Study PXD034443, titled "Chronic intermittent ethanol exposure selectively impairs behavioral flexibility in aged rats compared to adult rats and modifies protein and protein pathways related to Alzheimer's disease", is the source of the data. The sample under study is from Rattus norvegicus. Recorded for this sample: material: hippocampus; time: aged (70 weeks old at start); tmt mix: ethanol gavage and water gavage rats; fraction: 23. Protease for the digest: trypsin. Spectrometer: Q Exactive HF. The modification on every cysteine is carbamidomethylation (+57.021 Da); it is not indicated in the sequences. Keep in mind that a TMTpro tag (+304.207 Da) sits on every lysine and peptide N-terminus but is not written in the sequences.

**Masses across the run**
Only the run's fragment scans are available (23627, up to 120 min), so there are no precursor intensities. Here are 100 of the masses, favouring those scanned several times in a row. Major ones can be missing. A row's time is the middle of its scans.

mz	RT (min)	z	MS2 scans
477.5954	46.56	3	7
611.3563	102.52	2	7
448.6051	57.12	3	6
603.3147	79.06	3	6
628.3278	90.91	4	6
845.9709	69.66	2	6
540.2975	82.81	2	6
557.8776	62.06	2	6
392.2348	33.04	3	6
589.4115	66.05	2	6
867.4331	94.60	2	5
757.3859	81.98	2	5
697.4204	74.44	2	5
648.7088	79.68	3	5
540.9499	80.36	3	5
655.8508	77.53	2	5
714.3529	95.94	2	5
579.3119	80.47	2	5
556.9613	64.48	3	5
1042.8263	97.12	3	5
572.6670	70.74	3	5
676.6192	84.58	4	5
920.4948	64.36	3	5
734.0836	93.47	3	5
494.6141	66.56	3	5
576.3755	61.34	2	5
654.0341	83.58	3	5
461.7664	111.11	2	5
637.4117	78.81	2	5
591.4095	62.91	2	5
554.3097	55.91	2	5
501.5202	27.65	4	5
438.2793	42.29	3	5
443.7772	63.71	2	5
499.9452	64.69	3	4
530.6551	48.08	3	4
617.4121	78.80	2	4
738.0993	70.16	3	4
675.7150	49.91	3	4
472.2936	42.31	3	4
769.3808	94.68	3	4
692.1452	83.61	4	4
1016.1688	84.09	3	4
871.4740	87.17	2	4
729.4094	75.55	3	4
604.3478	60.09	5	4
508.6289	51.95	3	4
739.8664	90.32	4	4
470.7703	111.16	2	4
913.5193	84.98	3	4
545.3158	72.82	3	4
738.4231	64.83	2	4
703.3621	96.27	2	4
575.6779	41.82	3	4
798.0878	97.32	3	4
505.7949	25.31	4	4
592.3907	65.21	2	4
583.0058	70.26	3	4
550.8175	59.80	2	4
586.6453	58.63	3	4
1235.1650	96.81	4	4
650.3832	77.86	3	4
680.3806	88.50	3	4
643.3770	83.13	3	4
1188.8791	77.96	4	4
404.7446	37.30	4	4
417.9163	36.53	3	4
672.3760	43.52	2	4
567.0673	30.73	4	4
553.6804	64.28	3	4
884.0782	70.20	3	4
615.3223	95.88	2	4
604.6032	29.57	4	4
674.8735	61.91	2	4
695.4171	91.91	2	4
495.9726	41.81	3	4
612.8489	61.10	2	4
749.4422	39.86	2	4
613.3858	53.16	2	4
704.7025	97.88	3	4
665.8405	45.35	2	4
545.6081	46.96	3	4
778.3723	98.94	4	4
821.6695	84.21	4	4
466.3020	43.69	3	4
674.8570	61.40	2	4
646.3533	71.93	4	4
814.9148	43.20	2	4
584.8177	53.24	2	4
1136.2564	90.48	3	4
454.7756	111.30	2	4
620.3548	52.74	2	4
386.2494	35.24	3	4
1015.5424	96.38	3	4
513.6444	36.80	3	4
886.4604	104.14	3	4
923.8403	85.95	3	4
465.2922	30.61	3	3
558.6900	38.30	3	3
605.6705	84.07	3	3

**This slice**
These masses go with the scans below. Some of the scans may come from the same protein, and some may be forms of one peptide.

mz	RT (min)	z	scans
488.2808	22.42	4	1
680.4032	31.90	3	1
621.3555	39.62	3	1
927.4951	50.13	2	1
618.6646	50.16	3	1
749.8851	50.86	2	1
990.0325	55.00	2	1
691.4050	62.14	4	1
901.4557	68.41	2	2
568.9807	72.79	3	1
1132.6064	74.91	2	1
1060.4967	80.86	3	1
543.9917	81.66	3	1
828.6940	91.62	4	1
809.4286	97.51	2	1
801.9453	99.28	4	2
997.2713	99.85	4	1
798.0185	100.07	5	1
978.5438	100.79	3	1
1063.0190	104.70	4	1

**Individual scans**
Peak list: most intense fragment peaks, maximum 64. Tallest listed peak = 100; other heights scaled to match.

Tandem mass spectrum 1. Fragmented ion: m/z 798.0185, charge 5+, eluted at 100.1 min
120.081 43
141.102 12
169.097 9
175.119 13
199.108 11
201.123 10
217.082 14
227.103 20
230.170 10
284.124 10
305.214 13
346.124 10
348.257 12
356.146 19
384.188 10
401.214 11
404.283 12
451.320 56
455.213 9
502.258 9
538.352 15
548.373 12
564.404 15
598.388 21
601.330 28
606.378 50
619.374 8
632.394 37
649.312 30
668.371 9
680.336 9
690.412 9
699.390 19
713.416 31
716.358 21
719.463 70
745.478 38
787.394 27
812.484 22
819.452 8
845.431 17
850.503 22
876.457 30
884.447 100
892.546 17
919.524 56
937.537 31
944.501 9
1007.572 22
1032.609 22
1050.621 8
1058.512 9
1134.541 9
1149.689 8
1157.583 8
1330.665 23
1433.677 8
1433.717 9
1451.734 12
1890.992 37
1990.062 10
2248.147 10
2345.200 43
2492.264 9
Peak annotations: y1 +R 175.119, y3 +PE 401.214, y4 +T 502.258, y5 +V 601.330, y6 +D 716.358, y7 +A 787.394, y8 +P 884.447, y17 1890.992, y18 +V 1990.062, y20 +EE 2248.147, y21 +P 2345.200, y22 +F 2492.264, b3 +TSL 606.378, b4 +I 719.463, b5 +M 850.503, b6 +S 937.537, b7 +L 1050.621, b8 +V 1149.689, y3-NH3 384.188, y13-H2O 1451.734, b6-H2O 919.524, b7-H2O 1032.609, int PA-CO 141.102, int PA 169.097, int TP 199.108, int SL 201.123, int SE 217.082, int PE 227.103, int PAD 284.124, int SEE 346.124, int PEE 356.146, int PEEV 455.213, int PPRAEE 680.336, immonium F 120.081, tag ion 305.214
Call: TSLIMSLVSEEFPEEVPPRAEEITIPADVTPER (confidence 99%)

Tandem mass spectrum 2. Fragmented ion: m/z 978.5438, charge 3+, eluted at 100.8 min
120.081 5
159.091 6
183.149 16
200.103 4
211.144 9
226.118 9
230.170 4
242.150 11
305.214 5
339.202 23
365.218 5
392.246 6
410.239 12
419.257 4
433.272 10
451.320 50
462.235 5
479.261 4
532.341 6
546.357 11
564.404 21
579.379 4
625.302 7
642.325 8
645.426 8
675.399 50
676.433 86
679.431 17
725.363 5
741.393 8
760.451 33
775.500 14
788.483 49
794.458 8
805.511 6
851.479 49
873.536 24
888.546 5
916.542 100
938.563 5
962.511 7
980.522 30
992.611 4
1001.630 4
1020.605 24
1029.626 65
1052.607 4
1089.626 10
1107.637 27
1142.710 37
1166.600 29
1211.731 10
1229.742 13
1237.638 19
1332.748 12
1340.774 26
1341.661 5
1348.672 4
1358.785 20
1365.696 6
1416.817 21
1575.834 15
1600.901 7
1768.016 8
Peak annotations: y1 +K 451.320, y2 +I 564.404, y3 +D 679.431, y4 +D 794.458, y5 +G 851.479, y6 +E 980.522, y7 +W 1166.600, y8 +A 1237.638, y9 +Q 1365.696, y11 +PI 1575.834, b1 +Q 433.272, b2 +L 546.357, b3 +E 675.399, b4 +L 788.483, b5 +Q 916.542, b6 +I 1029.626, b7 +L 1142.710, b8 +S 1229.742, b9 +E 1358.785, b13 1768.016, y6-H2O 962.511, y9-NH3 1348.672, b8-H2O 1211.731, b9-H2O 1340.774, a5 888.546, a6 1001.630, int PI-CO 183.149, int QA 200.103, int PI 211.144, int LQ 242.150, int PIQ 339.202, int PIQA 410.239, int PIQAWE 725.363, immonium W 159.091, tag ion 305.214
Call: QLELQILSEPIQAWEGDDIK (confidence 99%)

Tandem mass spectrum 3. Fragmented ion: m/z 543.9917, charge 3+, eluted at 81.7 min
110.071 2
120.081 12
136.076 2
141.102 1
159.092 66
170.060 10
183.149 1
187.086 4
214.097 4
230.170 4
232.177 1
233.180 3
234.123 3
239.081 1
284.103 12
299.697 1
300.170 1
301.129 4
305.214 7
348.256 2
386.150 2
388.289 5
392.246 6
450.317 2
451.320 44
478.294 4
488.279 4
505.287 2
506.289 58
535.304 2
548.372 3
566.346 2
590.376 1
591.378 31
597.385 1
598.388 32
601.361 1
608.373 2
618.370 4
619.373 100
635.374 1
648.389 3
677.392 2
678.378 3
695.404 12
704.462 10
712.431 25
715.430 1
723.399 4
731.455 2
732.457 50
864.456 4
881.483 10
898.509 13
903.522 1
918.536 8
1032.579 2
Peak annotations: y1 +K 451.320, y2 +F 598.388, y2 2+ 299.697, y3 +N 712.431, y4 +W 898.509, b1 +S 392.246, b2 +N 506.289, b3 +L 619.373, b4 +I 732.457, b5 +W 918.536, b6 +N 1032.579, y3-NH3 695.404, y4-NH3 881.483, b2-H2O 488.279, b3-H2O 601.361, b4-NH3 715.430, a2 478.294, a3 591.378, a4 704.462, int IW 300.170, int WN 301.129, immonium F 120.081, immonium W 159.092, tag ion 305.214
Call: SNLIWNFK (confidence 99%)

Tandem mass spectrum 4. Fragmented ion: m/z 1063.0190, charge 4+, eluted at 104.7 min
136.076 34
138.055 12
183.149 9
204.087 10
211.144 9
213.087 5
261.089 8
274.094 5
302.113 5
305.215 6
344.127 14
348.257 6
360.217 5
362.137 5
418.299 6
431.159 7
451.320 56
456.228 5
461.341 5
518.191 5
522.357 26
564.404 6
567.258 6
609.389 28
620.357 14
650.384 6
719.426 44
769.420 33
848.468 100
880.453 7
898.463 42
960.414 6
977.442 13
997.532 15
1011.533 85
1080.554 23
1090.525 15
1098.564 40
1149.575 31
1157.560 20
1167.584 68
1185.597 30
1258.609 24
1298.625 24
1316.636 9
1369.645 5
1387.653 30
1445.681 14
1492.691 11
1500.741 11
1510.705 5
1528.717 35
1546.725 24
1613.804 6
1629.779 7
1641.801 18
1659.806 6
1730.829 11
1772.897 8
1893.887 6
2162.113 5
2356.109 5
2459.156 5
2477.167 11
Peak annotations: y1 +K 451.320, y2 +A 522.357, y3 +S 609.389, y4 +C 769.420, y5 +E 898.463, y6 +V 997.532, y7 +C 1157.560, y8 +T 1258.609, y9 +E 1387.653, y10 +I 1500.741, y11 +E 1629.779, y12 +T 1730.829, y13 +Y 1893.887, y18 2477.167, b3 +SDL 620.357, b4 +V 719.426, b5 +E 848.468, b6 +Y 1011.533, b7 +S 1098.564, b8 +S 1185.597, b9 +M 1316.636, b10 +E 1445.681, b11 +T 1546.725, b12 +I 1659.806, b13 +L 1772.897, y5-H2O 880.453, y9-H2O 1369.645, y18-H2O 2459.156, b7-H2O 1080.554, b8-H2O 1167.584, b9-H2O 1298.625, b11-H2O 1528.717, b12-H2O 1641.801, int LP-CO 183.149, int LP 211.144, int ME 261.089, int MET-H2O 344.127, int MET 362.137, int PIMN 456.228, immonium Y 136.076, tag ion 305.215
Call: SDLVEYSSMETILPIMNQYTEIETCVECSAK (confidence 99%)

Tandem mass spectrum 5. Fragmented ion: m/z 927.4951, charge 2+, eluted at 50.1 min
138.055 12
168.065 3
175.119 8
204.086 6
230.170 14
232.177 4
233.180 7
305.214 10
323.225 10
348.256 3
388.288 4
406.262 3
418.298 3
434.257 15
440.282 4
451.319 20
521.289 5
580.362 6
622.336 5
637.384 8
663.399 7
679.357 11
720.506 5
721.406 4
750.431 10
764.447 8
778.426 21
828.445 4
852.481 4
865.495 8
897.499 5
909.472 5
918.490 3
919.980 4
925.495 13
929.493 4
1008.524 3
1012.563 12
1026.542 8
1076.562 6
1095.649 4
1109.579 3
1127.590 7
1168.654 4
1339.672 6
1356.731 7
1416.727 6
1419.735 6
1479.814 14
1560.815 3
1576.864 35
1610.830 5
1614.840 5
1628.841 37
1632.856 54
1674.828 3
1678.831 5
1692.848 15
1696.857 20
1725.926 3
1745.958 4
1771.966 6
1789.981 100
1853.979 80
Peak annotations: y1 +K 451.319, y2 +E 580.362, y4 +TM[Oxidation] 828.445, y5 +T 929.493, y6 +F 1076.562, b1 +E 434.257, b2 +S 521.289, b3 +T 622.336, b4 +G 679.357, b5 +V 778.426, b6 +F 925.495, b7 +T 1026.542, b8 +T 1127.590, y3-CH4SO 663.399, y4-CH4SO 764.447, y5-CH4SO 865.495, y6-CH4SO 1012.563, y8-CH4SO 1168.654, y10-CH4SO 1356.731, b7-H2O 1008.524, b8-H2O 1109.579, b10-CH4SO 1339.672, a1 406.262, a5 750.431, a6 897.499, precursor-H2O 2+ 918.490, precursor 1853.979, tag ion 305.214
Call: ESTGVFTTM[Oxidation]EK (confidence 99%)

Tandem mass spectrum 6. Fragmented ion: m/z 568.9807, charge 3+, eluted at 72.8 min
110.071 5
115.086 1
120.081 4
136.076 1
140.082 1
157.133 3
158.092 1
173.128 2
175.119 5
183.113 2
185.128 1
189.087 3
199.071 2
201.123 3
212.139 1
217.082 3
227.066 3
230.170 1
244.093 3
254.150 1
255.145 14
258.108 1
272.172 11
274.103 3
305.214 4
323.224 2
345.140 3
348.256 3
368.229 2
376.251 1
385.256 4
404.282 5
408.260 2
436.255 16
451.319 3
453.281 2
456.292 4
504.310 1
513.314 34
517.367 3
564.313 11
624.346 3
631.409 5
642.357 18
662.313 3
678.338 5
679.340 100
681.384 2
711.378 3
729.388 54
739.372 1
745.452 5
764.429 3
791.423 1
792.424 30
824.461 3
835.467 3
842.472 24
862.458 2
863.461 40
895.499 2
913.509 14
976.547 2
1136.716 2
Peak annotations: y1 +R 175.119, y2 +P 272.172, y3 +L 385.256, y4 +A 456.292, y5 +G 513.314, y6 +E 642.357, y7 +S 729.388, y8 +L 842.472, y9 +A 913.509, b1 +M 436.255, b2 +Q 564.313, b3 +D 679.340, b4 +L 792.424, b5 +A 863.461, b6 +L 976.547, y1-NH3 158.092, y2-NH3 255.145, y3-NH3 368.229, y6-H2O 624.346, y7-H2O 711.378, y8-H2O 824.461, y9-H2O 895.499, b3-NH3 662.313, a1 408.260, a4 764.429, a5 835.467, int LA-CO 157.133, int LS-CO 173.128, int LS-H2O 183.113, int LA 185.128, int SE-CO 189.087, int SE-H2O 199.071, int LS 201.123, int SE 217.082, int QD 244.093, int EGA 258.108, int SEG 274.103, int SEGA 345.140, tag ion 305.214
Call: MQDLALSEGALPR (confidence 99%)

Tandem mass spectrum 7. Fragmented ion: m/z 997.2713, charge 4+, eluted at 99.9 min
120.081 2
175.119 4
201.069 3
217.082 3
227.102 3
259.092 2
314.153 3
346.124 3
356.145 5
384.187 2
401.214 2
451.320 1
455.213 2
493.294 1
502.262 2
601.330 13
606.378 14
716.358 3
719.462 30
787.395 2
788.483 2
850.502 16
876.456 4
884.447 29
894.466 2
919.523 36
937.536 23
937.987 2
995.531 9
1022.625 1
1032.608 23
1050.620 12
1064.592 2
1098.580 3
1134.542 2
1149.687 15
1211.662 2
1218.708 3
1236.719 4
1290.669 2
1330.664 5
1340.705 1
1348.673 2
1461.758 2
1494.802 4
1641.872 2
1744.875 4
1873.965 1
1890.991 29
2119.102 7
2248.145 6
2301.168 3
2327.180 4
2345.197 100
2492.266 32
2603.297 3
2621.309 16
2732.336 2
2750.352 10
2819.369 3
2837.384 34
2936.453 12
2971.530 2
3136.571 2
The same neutral mass as scan 1, at another charge and at about the same time. Recurring here: scan 1's y5, y6, y7, y8, y17, y20, y21 and y22.
Peak annotations: y1 +R 175.119, y3 +PE 401.214, y4 +T 502.262, y5 +V 601.330, y6 +D 716.358, y7 +A 787.395, y8 +P 884.447, y10 +TI 1098.580, y11 +I 1211.662, y12 +E 1340.705, y17 1890.991, y18 2+ +V 995.531, y19 +E 2119.102, y20 +E 2248.145, y21 +P 2345.197, y22 +F 2492.266, y23 +E 2621.309, y24 +E 2750.352, y25 +S 2837.384, y26 +V 2936.453, y28 +SL 3136.571, b2 +TS 493.294, b3 +L 606.378, b4 +I 719.462, b5 +M 850.502, b6 +S 937.536, b7 +L 1050.620, b8 +V 1149.687, b9 +S 1236.719, b11 +EE 1494.802, b12 +F 1641.872, y3-NH3 384.187, y17-NH3 1873.965, y21-H2O 2327.180, y23-H2O 2603.297, y24-H2O 2732.336, y25-H2O 2819.369, b6-H2O 919.523, b7-H2O 1032.608, b9-H2O 1218.708, b24-H2O 2971.530, a7 1022.625, int SE 217.082, int PE 227.102, int EE 259.092, int SEE 346.124, int PEE 356.145, int PEEV 455.213, immonium F 120.081
Call: TSLIMSLVSEEFPEEVPPRAEEITIPADVTPER (confidence 99%)

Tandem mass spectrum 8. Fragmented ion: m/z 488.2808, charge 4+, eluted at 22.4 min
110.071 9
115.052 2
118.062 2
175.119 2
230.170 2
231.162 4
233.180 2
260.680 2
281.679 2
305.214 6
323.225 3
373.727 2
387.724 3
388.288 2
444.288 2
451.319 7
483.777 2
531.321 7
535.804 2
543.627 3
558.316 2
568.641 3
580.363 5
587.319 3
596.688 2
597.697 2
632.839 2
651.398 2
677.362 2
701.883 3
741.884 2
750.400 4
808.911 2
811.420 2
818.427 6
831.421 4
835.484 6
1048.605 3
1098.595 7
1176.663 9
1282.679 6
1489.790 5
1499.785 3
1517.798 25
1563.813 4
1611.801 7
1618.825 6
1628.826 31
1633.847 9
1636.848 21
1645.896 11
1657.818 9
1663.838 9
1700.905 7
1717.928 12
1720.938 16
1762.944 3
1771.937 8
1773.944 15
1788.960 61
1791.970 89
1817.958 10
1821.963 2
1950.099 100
Peak annotations: y1 +K 451.319, y2 +E 580.363, y3 +A 651.398, y5 +PS 835.484, y7 +GR 1048.605, y8 +Q 1176.663, y10 2+ +PE 701.883, y11 +S 1489.790, b1 2+ +R 231.162, b4 2+ +SPE 387.724, b7 2+ +QGR 558.316, b11 1499.785, b11 2+ 750.400, y2-H2O 2+ 281.679, b2-NH3 531.321, b7-NH3 1098.595, b9-NH3 1282.679, b10-NH3 2+ 677.362, b11-NH3 2+ 741.884, precursor-H2O 4+ 483.777, precursor 1950.099, tag ion 305.214
Call: RSPEQGRPSAEK (confidence 90%)

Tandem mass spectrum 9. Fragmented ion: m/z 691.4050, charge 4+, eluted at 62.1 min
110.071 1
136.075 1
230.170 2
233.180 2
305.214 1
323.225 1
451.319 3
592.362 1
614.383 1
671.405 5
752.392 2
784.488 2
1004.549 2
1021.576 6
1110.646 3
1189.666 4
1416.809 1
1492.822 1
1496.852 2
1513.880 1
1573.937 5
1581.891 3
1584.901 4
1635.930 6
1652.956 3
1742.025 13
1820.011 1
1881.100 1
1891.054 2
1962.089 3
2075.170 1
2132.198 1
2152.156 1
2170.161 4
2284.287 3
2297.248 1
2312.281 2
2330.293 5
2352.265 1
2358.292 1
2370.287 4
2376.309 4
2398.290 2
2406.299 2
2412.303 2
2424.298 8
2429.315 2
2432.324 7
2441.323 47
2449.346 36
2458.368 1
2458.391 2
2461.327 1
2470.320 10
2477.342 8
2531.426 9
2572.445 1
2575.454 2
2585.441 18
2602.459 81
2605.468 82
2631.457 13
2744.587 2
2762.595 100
Peak annotations: y1 +K 451.319, y2 +Y 614.383, y3 +G 671.405, y4 +L 784.488, y8 1110.646, y12 1573.937, y14 +PA 1742.025, b3 +SLS 592.362, b4 +C 752.392, b6 +LR 1021.576, b8 +PA 1189.666, b11 +PPL 1496.852, b12 +R 1652.956, b19 2312.281, y15-NH3 1881.100, b6-NH3 1004.549, b12-NH3 1635.930, b14-NH3 1820.011, b15-NH3 1891.054, b16-NH3 1962.089, b17-NH3 2075.170, b18-NH3 2132.198, a19 2284.287, precursor 2762.595, immonium Y 136.075, tag ion 305.214
Call: SLSCLRPAPPLRPSAALGYK (confidence 90%)

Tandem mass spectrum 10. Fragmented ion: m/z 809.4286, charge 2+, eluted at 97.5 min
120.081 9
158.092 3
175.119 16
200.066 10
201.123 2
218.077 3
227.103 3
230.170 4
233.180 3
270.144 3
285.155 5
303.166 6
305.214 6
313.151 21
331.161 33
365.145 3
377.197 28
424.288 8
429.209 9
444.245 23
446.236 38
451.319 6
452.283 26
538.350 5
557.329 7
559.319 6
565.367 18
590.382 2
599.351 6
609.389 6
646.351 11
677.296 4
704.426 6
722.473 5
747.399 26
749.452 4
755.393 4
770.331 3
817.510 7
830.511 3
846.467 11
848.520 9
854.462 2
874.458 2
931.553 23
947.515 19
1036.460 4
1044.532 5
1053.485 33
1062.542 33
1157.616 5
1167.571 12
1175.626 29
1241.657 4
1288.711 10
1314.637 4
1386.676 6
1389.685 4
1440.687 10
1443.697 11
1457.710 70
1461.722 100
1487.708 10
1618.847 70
Peak annotations: y1 +R 175.119, y3 +AM 377.197, y6 +FMD 770.331, y9 +PSV 1053.485, b1 +F 452.283, b2 +L 565.367, b4 +PS 749.452, b5 +V 848.520, b8 +FMD 1241.657, y1-NH3 158.092, y9-NH3 1036.460, b5-H2O 830.511, a1 424.288, immonium F 120.081, tag ion 305.214
Call: FLPSVFMDAMR (confidence 99%)

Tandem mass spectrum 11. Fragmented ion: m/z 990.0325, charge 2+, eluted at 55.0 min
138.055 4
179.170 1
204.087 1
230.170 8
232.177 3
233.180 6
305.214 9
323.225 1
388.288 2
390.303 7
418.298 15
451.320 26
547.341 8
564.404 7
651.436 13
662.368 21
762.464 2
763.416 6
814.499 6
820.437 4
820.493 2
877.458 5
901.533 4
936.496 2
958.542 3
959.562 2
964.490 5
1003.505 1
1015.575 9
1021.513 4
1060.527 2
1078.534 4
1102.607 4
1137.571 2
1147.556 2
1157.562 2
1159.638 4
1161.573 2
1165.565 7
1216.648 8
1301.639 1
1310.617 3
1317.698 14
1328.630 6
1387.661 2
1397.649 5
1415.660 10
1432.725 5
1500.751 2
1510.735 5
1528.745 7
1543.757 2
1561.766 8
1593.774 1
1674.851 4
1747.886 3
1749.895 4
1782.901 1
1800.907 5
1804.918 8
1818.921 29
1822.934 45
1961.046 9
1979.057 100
Peak annotations: y1 +K 451.320, y2 +I 564.404, y3 +S 651.436, y4 +Y 814.499, y5 +S 901.533, y7 +GG 1015.575, y8 +S 1102.607, y9 +G 1159.638, y10 +G 1216.648, y11 +T 1317.698, y12 +D 1432.725, y13 +E 1561.766, b1 +I 418.298, b2 +E 547.341, b3 +D 662.368, b4 +T 763.416, b5 +G 820.437, b6 +G 877.458, b7 +S 964.490, b8 +G 1021.513, b9 +G 1078.534, b10 +S 1165.565, b11 +Y 1328.630, b12 +S 1415.660, b13 +I 1528.745, y13-H2O 1543.757, b8-H2O 1003.505, b9-H2O 1060.527, b10-H2O 1147.556, b11-H2O 1310.617, b12-H2O 1397.649, b13-H2O 1510.735, a1 390.303, a7 936.496, a10 1137.571, a12 1387.661, a13 1500.751, precursor 1979.057, tag ion 305.214
Call: IEDTGGSGGSYSIK (confidence 99%)

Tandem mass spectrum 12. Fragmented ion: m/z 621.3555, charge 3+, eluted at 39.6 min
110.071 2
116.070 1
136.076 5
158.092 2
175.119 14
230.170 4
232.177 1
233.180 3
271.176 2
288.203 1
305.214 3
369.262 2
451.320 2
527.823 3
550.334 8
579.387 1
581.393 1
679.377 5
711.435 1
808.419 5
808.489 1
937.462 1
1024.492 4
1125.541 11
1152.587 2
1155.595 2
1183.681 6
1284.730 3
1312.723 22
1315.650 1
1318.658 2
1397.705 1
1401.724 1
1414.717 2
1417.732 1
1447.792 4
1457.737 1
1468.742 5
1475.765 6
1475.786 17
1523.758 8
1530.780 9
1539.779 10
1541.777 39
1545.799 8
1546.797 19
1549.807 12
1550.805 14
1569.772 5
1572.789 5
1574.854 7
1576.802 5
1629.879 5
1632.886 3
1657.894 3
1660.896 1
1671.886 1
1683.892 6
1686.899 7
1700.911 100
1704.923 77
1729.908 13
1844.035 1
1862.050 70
Peak annotations: y1 +R 175.119, y2 +I 288.203, y4 +YV 550.334, y5 +E 679.377, y6 +E 808.419, y7 +E 937.462, y8 +S 1024.492, y9 +T 1125.541, b1 2+ +K 369.262, b4 2+ +TSE 527.823, b5 +E 1183.681, b6 +E 1312.723, b7 +Y 1475.786, b8 +V 1574.854, y1-NH3 158.092, y2-NH3 271.176, a6 1284.730, a7 1447.792, precursor 1862.050, immonium Y 136.076, tag ion 305.214
Call: KTSEEEYVIR (confidence 99%)

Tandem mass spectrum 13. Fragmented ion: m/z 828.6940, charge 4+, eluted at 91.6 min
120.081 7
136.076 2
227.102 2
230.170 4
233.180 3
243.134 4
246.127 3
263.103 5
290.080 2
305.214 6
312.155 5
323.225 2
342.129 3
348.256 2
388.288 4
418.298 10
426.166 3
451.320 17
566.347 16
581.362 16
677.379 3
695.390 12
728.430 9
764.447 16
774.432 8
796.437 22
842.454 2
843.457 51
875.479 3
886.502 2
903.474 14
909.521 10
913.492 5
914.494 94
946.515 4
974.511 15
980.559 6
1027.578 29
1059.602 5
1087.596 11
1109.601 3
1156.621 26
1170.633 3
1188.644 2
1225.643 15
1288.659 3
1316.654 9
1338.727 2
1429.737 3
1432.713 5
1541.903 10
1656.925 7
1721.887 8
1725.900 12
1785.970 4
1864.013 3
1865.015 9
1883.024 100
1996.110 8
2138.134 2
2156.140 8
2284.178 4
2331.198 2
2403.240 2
Peak annotations: y1 +K 451.320, y2 +D 566.347, y3 +E 695.390, y4 +T 796.437, y5 +L 909.521, y6 +A 980.559, y7 +E 1109.601, y8 +K 1541.903, y9 +D 1656.925, y10 +E 1785.970, y11 +P 1883.024, y12 +L 1996.110, y13 +C 2156.140, b1 +L 418.298, b2 +Y 581.362, b3 +F 728.430, b4 +D 843.457, b5 +A 914.494, b6 +L 1027.578, b7 +E 1156.621, b8 +C 1316.654, b9 +L 1429.737, b15 2403.240, y3-H2O 677.379, y11-H2O 1865.015, y13-H2O 2138.134, a5 886.502, a8 1288.659, int PE 227.102, int LE 243.134, int FD 263.103, int EC 290.080, int PED 342.129, int YFD 426.166, int PEDK 774.432, int PEDKE 903.474, int PEDKEA 974.511, immonium F 120.081, immonium Y 136.076, tag ion 305.214
Call: LYFDALECLPEDKEALTEDK (confidence 99%)

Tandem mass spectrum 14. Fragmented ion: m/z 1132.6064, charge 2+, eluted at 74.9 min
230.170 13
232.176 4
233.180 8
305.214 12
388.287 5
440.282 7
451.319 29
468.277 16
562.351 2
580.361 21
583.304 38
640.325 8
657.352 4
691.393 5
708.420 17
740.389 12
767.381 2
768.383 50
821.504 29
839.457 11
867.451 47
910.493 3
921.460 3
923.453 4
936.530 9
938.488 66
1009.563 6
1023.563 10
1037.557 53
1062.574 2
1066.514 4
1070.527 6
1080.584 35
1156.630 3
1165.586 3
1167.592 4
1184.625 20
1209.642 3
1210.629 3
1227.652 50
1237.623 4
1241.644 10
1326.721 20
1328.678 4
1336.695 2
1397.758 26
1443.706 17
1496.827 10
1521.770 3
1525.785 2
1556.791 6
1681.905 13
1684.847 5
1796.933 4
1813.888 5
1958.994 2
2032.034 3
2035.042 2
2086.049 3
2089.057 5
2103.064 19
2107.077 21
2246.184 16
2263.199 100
Peak annotations: y1 +K 451.319, y2 +E 580.361, y3 +Q 708.420, y4 +L 821.504, y5 +D 936.530, y6 +S 1023.563, y7 +G 1080.584, y8 +F 1227.652, y9 +V 1326.721, y10 +A 1397.758, y11 +V 1496.827, y13 +GQ 1681.905, y14 +D 1796.933, b1 +Y 468.277, b2 +D 583.304, b3 +G 640.325, b4 +Q 768.383, b5 +V 867.451, b6 +A 938.488, b7 +V 1037.557, b8 +F 1184.625, b9 +G 1241.644, b10 +S 1328.678, b11 +D 1443.706, b12 +L 1556.791, b13 +Q 1684.847, b14 +E 1813.888, y2-H2O 562.351, y3-NH3 691.393, y7-H2O 1062.574, y8-H2O 1209.642, y8-NH3 1210.629, b6-NH3 921.460, b8-NH3 1167.592, a1 440.282, a4 740.389, a5 839.457, a6 910.493, a7 1009.563, a8 1156.630, tag ion 305.214
Call: YDGQVAVFGSDLQEK (confidence 99%)

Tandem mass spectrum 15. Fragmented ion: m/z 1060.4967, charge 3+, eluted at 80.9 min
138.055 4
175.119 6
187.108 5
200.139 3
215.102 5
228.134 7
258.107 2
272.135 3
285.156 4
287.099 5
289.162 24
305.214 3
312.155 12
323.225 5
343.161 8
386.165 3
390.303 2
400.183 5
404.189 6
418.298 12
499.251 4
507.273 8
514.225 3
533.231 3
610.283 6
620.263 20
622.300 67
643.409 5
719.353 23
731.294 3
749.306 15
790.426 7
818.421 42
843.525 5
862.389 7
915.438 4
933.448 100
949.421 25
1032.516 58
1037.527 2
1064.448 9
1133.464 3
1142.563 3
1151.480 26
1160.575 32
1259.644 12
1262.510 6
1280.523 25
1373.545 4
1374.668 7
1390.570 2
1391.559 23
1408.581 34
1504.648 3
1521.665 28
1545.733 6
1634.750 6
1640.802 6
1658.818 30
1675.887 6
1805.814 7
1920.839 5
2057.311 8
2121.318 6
Peak annotations: y1 +R 175.119, y2 +N 289.162, y3 +D 404.189, y4 +E 533.231, y5 +S 620.263, y6 +E 749.306, y7 +L 862.389, y8 +S 949.421, y9 +D 1064.448, y10 +S 1151.480, y11 +E 1280.523, y12 +Q 1408.581, y13 +I 1521.665, y14 +L 1634.750, y16 +GN 1805.814, y17 +N[Deamidated] 1920.839, b2 +SD 507.273, b3 +D 622.300, b4 +P 719.353, b5 +V 818.421, b6 +D 933.448, b7 +V 1032.516, b8 +Q 1160.575, b9 +V 1259.644, b10 +N[Deamidated] 1374.668, b12 +GN 1545.733, b13 +L 1658.818, y2-NH3 272.135, y6-H2O 731.294, y10-H2O 1133.464, y11-H2O 1262.510, y12-H2O 1390.570, y12-NH3 1391.559, y13-NH3 1504.648, b6-H2O 915.438, b8-H2O 1142.563, b13-H2O 1640.802, a5 790.426, int VD-CO 187.108, int VQ-CO 200.139, int VD 215.102, int VQ 228.134, int QE 258.107, int GNL 285.156, int N[Deamidated]GN 287.099, int DPV 312.155, int DVQ 343.161, int VN[Deamidated]GN 386.165, int QVN[Deamidated]G 400.183, tag ion 305.214
Call: SDDPVDVQVN[Deamidated]GNLIQESDSLESEDNR (confidence 99%)

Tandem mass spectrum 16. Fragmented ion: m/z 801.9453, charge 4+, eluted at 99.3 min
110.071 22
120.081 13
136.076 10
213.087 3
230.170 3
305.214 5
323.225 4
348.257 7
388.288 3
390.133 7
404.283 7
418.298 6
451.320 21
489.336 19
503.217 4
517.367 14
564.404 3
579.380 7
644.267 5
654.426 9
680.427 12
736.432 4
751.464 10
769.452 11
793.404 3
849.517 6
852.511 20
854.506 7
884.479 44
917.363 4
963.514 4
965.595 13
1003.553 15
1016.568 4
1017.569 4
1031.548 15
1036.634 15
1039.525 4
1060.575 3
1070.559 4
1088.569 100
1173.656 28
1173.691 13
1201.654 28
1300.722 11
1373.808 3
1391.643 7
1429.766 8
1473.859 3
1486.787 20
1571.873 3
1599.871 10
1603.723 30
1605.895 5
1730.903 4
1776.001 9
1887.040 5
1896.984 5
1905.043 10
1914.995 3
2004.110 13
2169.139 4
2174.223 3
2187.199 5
Peak annotations: y1 +K 451.320, y2 +Q 579.380, y3 +T 680.427, y4 +A 751.464, y5 +T 852.511, y6 +I 965.595, y7 +A 1036.634, y8 +H 1173.691, y10 +TV 1373.808, y12 +MT 1605.895, y14 +GL 1776.001, y15 +E 1905.043, y16 +V 2004.110, y18 +GI 2174.223, b1 +V 404.283, b2 +I 517.367, b3 +H 654.426, b4 +D 769.452, b5 +N[Deamidated] 884.479, b6 +F 1031.548, b7 +G 1088.569, b8 +I 1201.654, b9 +V 1300.722, b10 +E 1429.766, b11 +G 1486.787, b12 +L 1599.871, b13 +M 1730.903, b17 2169.139, y15-H2O 1887.040, b7-H2O 1070.559, b15-H2O 1914.995, a6 1003.553, a7 1060.575, a8 1173.656, a12 1571.873, immonium H 110.071, immonium F 120.081, tag ion 305.214
Call: VIHDN[Deamidated]FGIVEGLMTTVHAITATQK (confidence 99%)

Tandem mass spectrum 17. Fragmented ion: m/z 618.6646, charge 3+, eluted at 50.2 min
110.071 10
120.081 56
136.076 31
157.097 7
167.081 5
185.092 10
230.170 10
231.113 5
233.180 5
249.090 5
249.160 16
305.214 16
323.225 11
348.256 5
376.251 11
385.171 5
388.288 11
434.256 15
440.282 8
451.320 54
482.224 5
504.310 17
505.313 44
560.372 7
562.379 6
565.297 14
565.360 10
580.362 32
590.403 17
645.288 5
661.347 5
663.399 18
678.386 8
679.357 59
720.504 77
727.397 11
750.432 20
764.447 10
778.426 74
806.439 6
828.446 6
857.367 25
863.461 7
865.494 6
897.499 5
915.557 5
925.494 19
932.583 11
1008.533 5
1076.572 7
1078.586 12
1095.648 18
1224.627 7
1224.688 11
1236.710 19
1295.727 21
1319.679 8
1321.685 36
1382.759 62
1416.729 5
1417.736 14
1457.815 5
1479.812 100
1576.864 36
The same neutral mass as scan 5, in a different charge state and at about the same time. Recurring here: scan 5's b1, b4, b5, b6, y1, y2 and y4.
Peak annotations: y1 +K 451.320, y2 +E 580.362, y3 +M[Oxidation] 727.397, y4 +T 828.446, b1 +E 434.256, b4 +STG 679.357, b5 +V 778.426, b6 +F 925.494, y3-CH4SO 663.399, y4-CH4SO 764.447, y5-CH4SO 865.494, b4-H2O 661.347, b7-H2O 1008.533, a5 750.432, a6 897.499, immonium F 120.081, tag ion 305.214
Call: ESTGVFTTM[Oxidation]EK (confidence 99%)

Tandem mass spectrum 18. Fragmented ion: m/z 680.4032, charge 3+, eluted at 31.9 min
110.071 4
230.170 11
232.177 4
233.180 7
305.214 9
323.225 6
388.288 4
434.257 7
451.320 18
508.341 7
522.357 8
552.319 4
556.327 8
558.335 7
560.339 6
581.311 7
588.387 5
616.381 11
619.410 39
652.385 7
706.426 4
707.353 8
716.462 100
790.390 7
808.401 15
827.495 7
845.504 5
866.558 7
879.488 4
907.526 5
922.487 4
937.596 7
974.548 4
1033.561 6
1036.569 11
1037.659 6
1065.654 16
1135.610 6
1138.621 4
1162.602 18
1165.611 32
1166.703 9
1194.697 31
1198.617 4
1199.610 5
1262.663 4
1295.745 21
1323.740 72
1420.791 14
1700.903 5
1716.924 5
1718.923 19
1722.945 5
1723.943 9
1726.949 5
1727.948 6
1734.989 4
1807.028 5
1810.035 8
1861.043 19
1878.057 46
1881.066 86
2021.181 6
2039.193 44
Peak annotations: y1 +K 451.320, y2 +A 522.357, y3 +P 619.410, y4 +P 716.462, y5 +E 845.504, y6 +E 974.548, b1 +E 434.257, b2 +K 866.558, b3 +A 937.596, b4 +Q 1065.654, b5 +E 1194.697, b6 +E 1323.740, b7 +P 1420.791, y5-H2O 827.495, a4 1037.659, a5 1166.703, a6 1295.745, precursor 2039.193, tag ion 305.214
Call: EKAQEEPPAK (confidence 99%)

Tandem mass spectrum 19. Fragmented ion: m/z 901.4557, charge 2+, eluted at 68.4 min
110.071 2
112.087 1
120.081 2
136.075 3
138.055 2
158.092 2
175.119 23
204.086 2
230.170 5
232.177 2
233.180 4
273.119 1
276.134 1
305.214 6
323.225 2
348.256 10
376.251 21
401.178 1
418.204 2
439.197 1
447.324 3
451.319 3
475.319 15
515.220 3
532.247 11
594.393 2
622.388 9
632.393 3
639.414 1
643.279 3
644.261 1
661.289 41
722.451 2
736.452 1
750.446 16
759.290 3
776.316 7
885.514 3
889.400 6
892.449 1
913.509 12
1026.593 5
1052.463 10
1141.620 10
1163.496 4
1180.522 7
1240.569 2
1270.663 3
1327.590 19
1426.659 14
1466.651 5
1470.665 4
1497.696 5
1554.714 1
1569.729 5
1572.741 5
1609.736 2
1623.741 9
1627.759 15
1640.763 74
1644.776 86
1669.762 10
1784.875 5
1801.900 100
Peak annotations: y1 +R 175.119, y3 +QD 418.204, y4 +N 532.247, y5 +E 661.289, y6 +D 776.316, y7 +I 889.400, y8 +Y 1052.463, y9 +Q 1180.522, y10 +F 1327.590, y11 +V 1426.659, b1 +A 376.251, b2 +V 475.319, b3 +F 622.388, b4 +Q 750.446, b5 +Y 913.509, b6 +I 1026.593, b7 +D 1141.620, b8 +E 1270.663, y1-NH3 158.092, y2-NH3 273.119, y3-NH3 401.178, y4-NH3 515.220, y5-H2O 643.279, y5-NH3 644.261, y6-NH3 759.290, y9-NH3 1163.496, a1 348.256, a2 447.324, a3 594.393, a4 722.451, a5 885.514, precursor-H2O 2+ 892.449, precursor 1801.900, int FQ 276.134, int FQY 439.197, immonium R-NH3 112.087, immonium F 120.081, immonium Y 136.075, tag ion 305.214
Call: AVFQYIDENQDR (confidence 99%)

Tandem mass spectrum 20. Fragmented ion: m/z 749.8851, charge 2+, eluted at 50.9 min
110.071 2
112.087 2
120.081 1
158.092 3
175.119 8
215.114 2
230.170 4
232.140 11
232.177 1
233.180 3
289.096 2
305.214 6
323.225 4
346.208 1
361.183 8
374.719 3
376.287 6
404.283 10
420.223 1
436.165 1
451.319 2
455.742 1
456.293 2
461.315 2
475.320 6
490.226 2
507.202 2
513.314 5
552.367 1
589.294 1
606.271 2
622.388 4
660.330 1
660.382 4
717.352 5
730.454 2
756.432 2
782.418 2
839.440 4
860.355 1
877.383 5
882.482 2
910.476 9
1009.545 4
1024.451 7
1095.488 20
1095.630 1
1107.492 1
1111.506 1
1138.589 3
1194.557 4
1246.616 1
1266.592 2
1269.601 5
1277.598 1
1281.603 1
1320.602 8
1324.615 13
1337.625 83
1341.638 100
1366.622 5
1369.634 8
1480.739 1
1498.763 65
Peak annotations: y1 +R 175.119, y2 +G 232.140, y3 +E 361.183, y4 +E 490.226, y5 +V 589.294, y6 +A 660.330, y7 +G 717.352, y8 +C 877.383, y9 +F 1024.451, y10 +A 1095.488, b1 +V 404.283, b2 +A 475.320, b3 +F 622.388, b4 +C 782.418, b5 +G 839.440, b6 +A 910.476, b7 +V 1009.545, b8 +E 1138.589, y1-NH3 158.092, y2-NH3 215.114, y8-NH3 860.355, a1 376.287, a6 882.482, precursor 1498.763, int CGA 289.096, int AFCG 436.165, immonium R-NH3 112.087, immonium F 120.081, tag ion 305.214
Call: VAFCGAVEEGR (confidence 99%)

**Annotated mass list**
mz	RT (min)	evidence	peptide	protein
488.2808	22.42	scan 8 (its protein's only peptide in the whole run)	RSPEQGRPSAEK	Fam117b (rests on one peptide)
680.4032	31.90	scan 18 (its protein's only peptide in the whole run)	EKAQEEPPAK	Acin1 (rests on one peptide)
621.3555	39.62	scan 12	KTSEEEYVIR	Arhgef6
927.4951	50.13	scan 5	ESTGVFTTM[Oxidation]EK	Gapdh
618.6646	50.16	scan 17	ESTGVFTTM[Oxidation]EK	Gapdh
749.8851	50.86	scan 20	VAFCGAVEEGR	Aldh16a1
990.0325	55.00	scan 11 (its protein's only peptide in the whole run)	IEDTGGSGGSYSIK	Becn1 (rests on one peptide)
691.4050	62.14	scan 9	SLSCLRPAPPLRPSAALGYK	Arhgef6
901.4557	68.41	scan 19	AVFQYIDENQDR	Cndp2
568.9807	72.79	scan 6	MQDLALSEGALPR	Dnajc13
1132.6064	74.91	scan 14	YDGQVAVFGSDLQEK	Uba1
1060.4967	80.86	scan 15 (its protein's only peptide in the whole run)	SDDPVDVQVN[Deamidated]GNLIQESDSLESEDNR	Slc30a1 (rests on one peptide)
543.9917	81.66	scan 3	SNLIWNFK	Dnajc13
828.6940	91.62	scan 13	LYFDALECLPEDKEALTEDK	Uba1
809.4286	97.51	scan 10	FLPSVFMDAMR	Dnajc13
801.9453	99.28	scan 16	VIHDN[Deamidated]FGIVEGLMTTVHAITATQK	Gapdh
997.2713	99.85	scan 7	TSLIMSLVSEEFPEEVPPRAEEITIPADVTPER	Rhot1
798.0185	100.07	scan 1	TSLIMSLVSEEFPEEVPPRAEEITIPADVTPER	Rhot1
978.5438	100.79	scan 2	QLELQILSEPIQAWEGDDIK	Arhgef6
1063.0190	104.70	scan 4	SDLVEYSSMETILPIMNQYTEIETCVECSAK	Rhot1

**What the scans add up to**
- Scans 1, 4 and 7: 2 peptides of Mitochondrial Rho GTPase (Rhot1, A1L1L6). These scans cover residues 31-63 and 133-163 of its 631 residues.
- Scans 2, 9 and 12: 3 peptides of Rho guanine nucleotide exchange factor 6 (Arhgef6, Q5XXR3). These scans cover residues 426-445, 590-609 and 638-647 of its 772 residues.
- Scans 3, 6 and 10: 3 peptides of DnaJ heat shock protein family (Hsp40) member C13 (Dnajc13, A0A8I6AFJ7). These scans cover residues 600-612, 780-787 and 1907-1917 of its 2251 residues.
- Scans 5, 16 and 17: 2 peptides of Glyceraldehyde-3-phosphate dehydrogenase (Gapdh, P04797). These scans cover residues 95-105 and 161-184 of its 333 residues.
- Scans 13 and 14: 2 peptides of Ubiquitin-like modifier-activating enzyme 1 (Uba1, Q5U300). These scans cover residues 424-443 and 451-465 of its 1058 residues.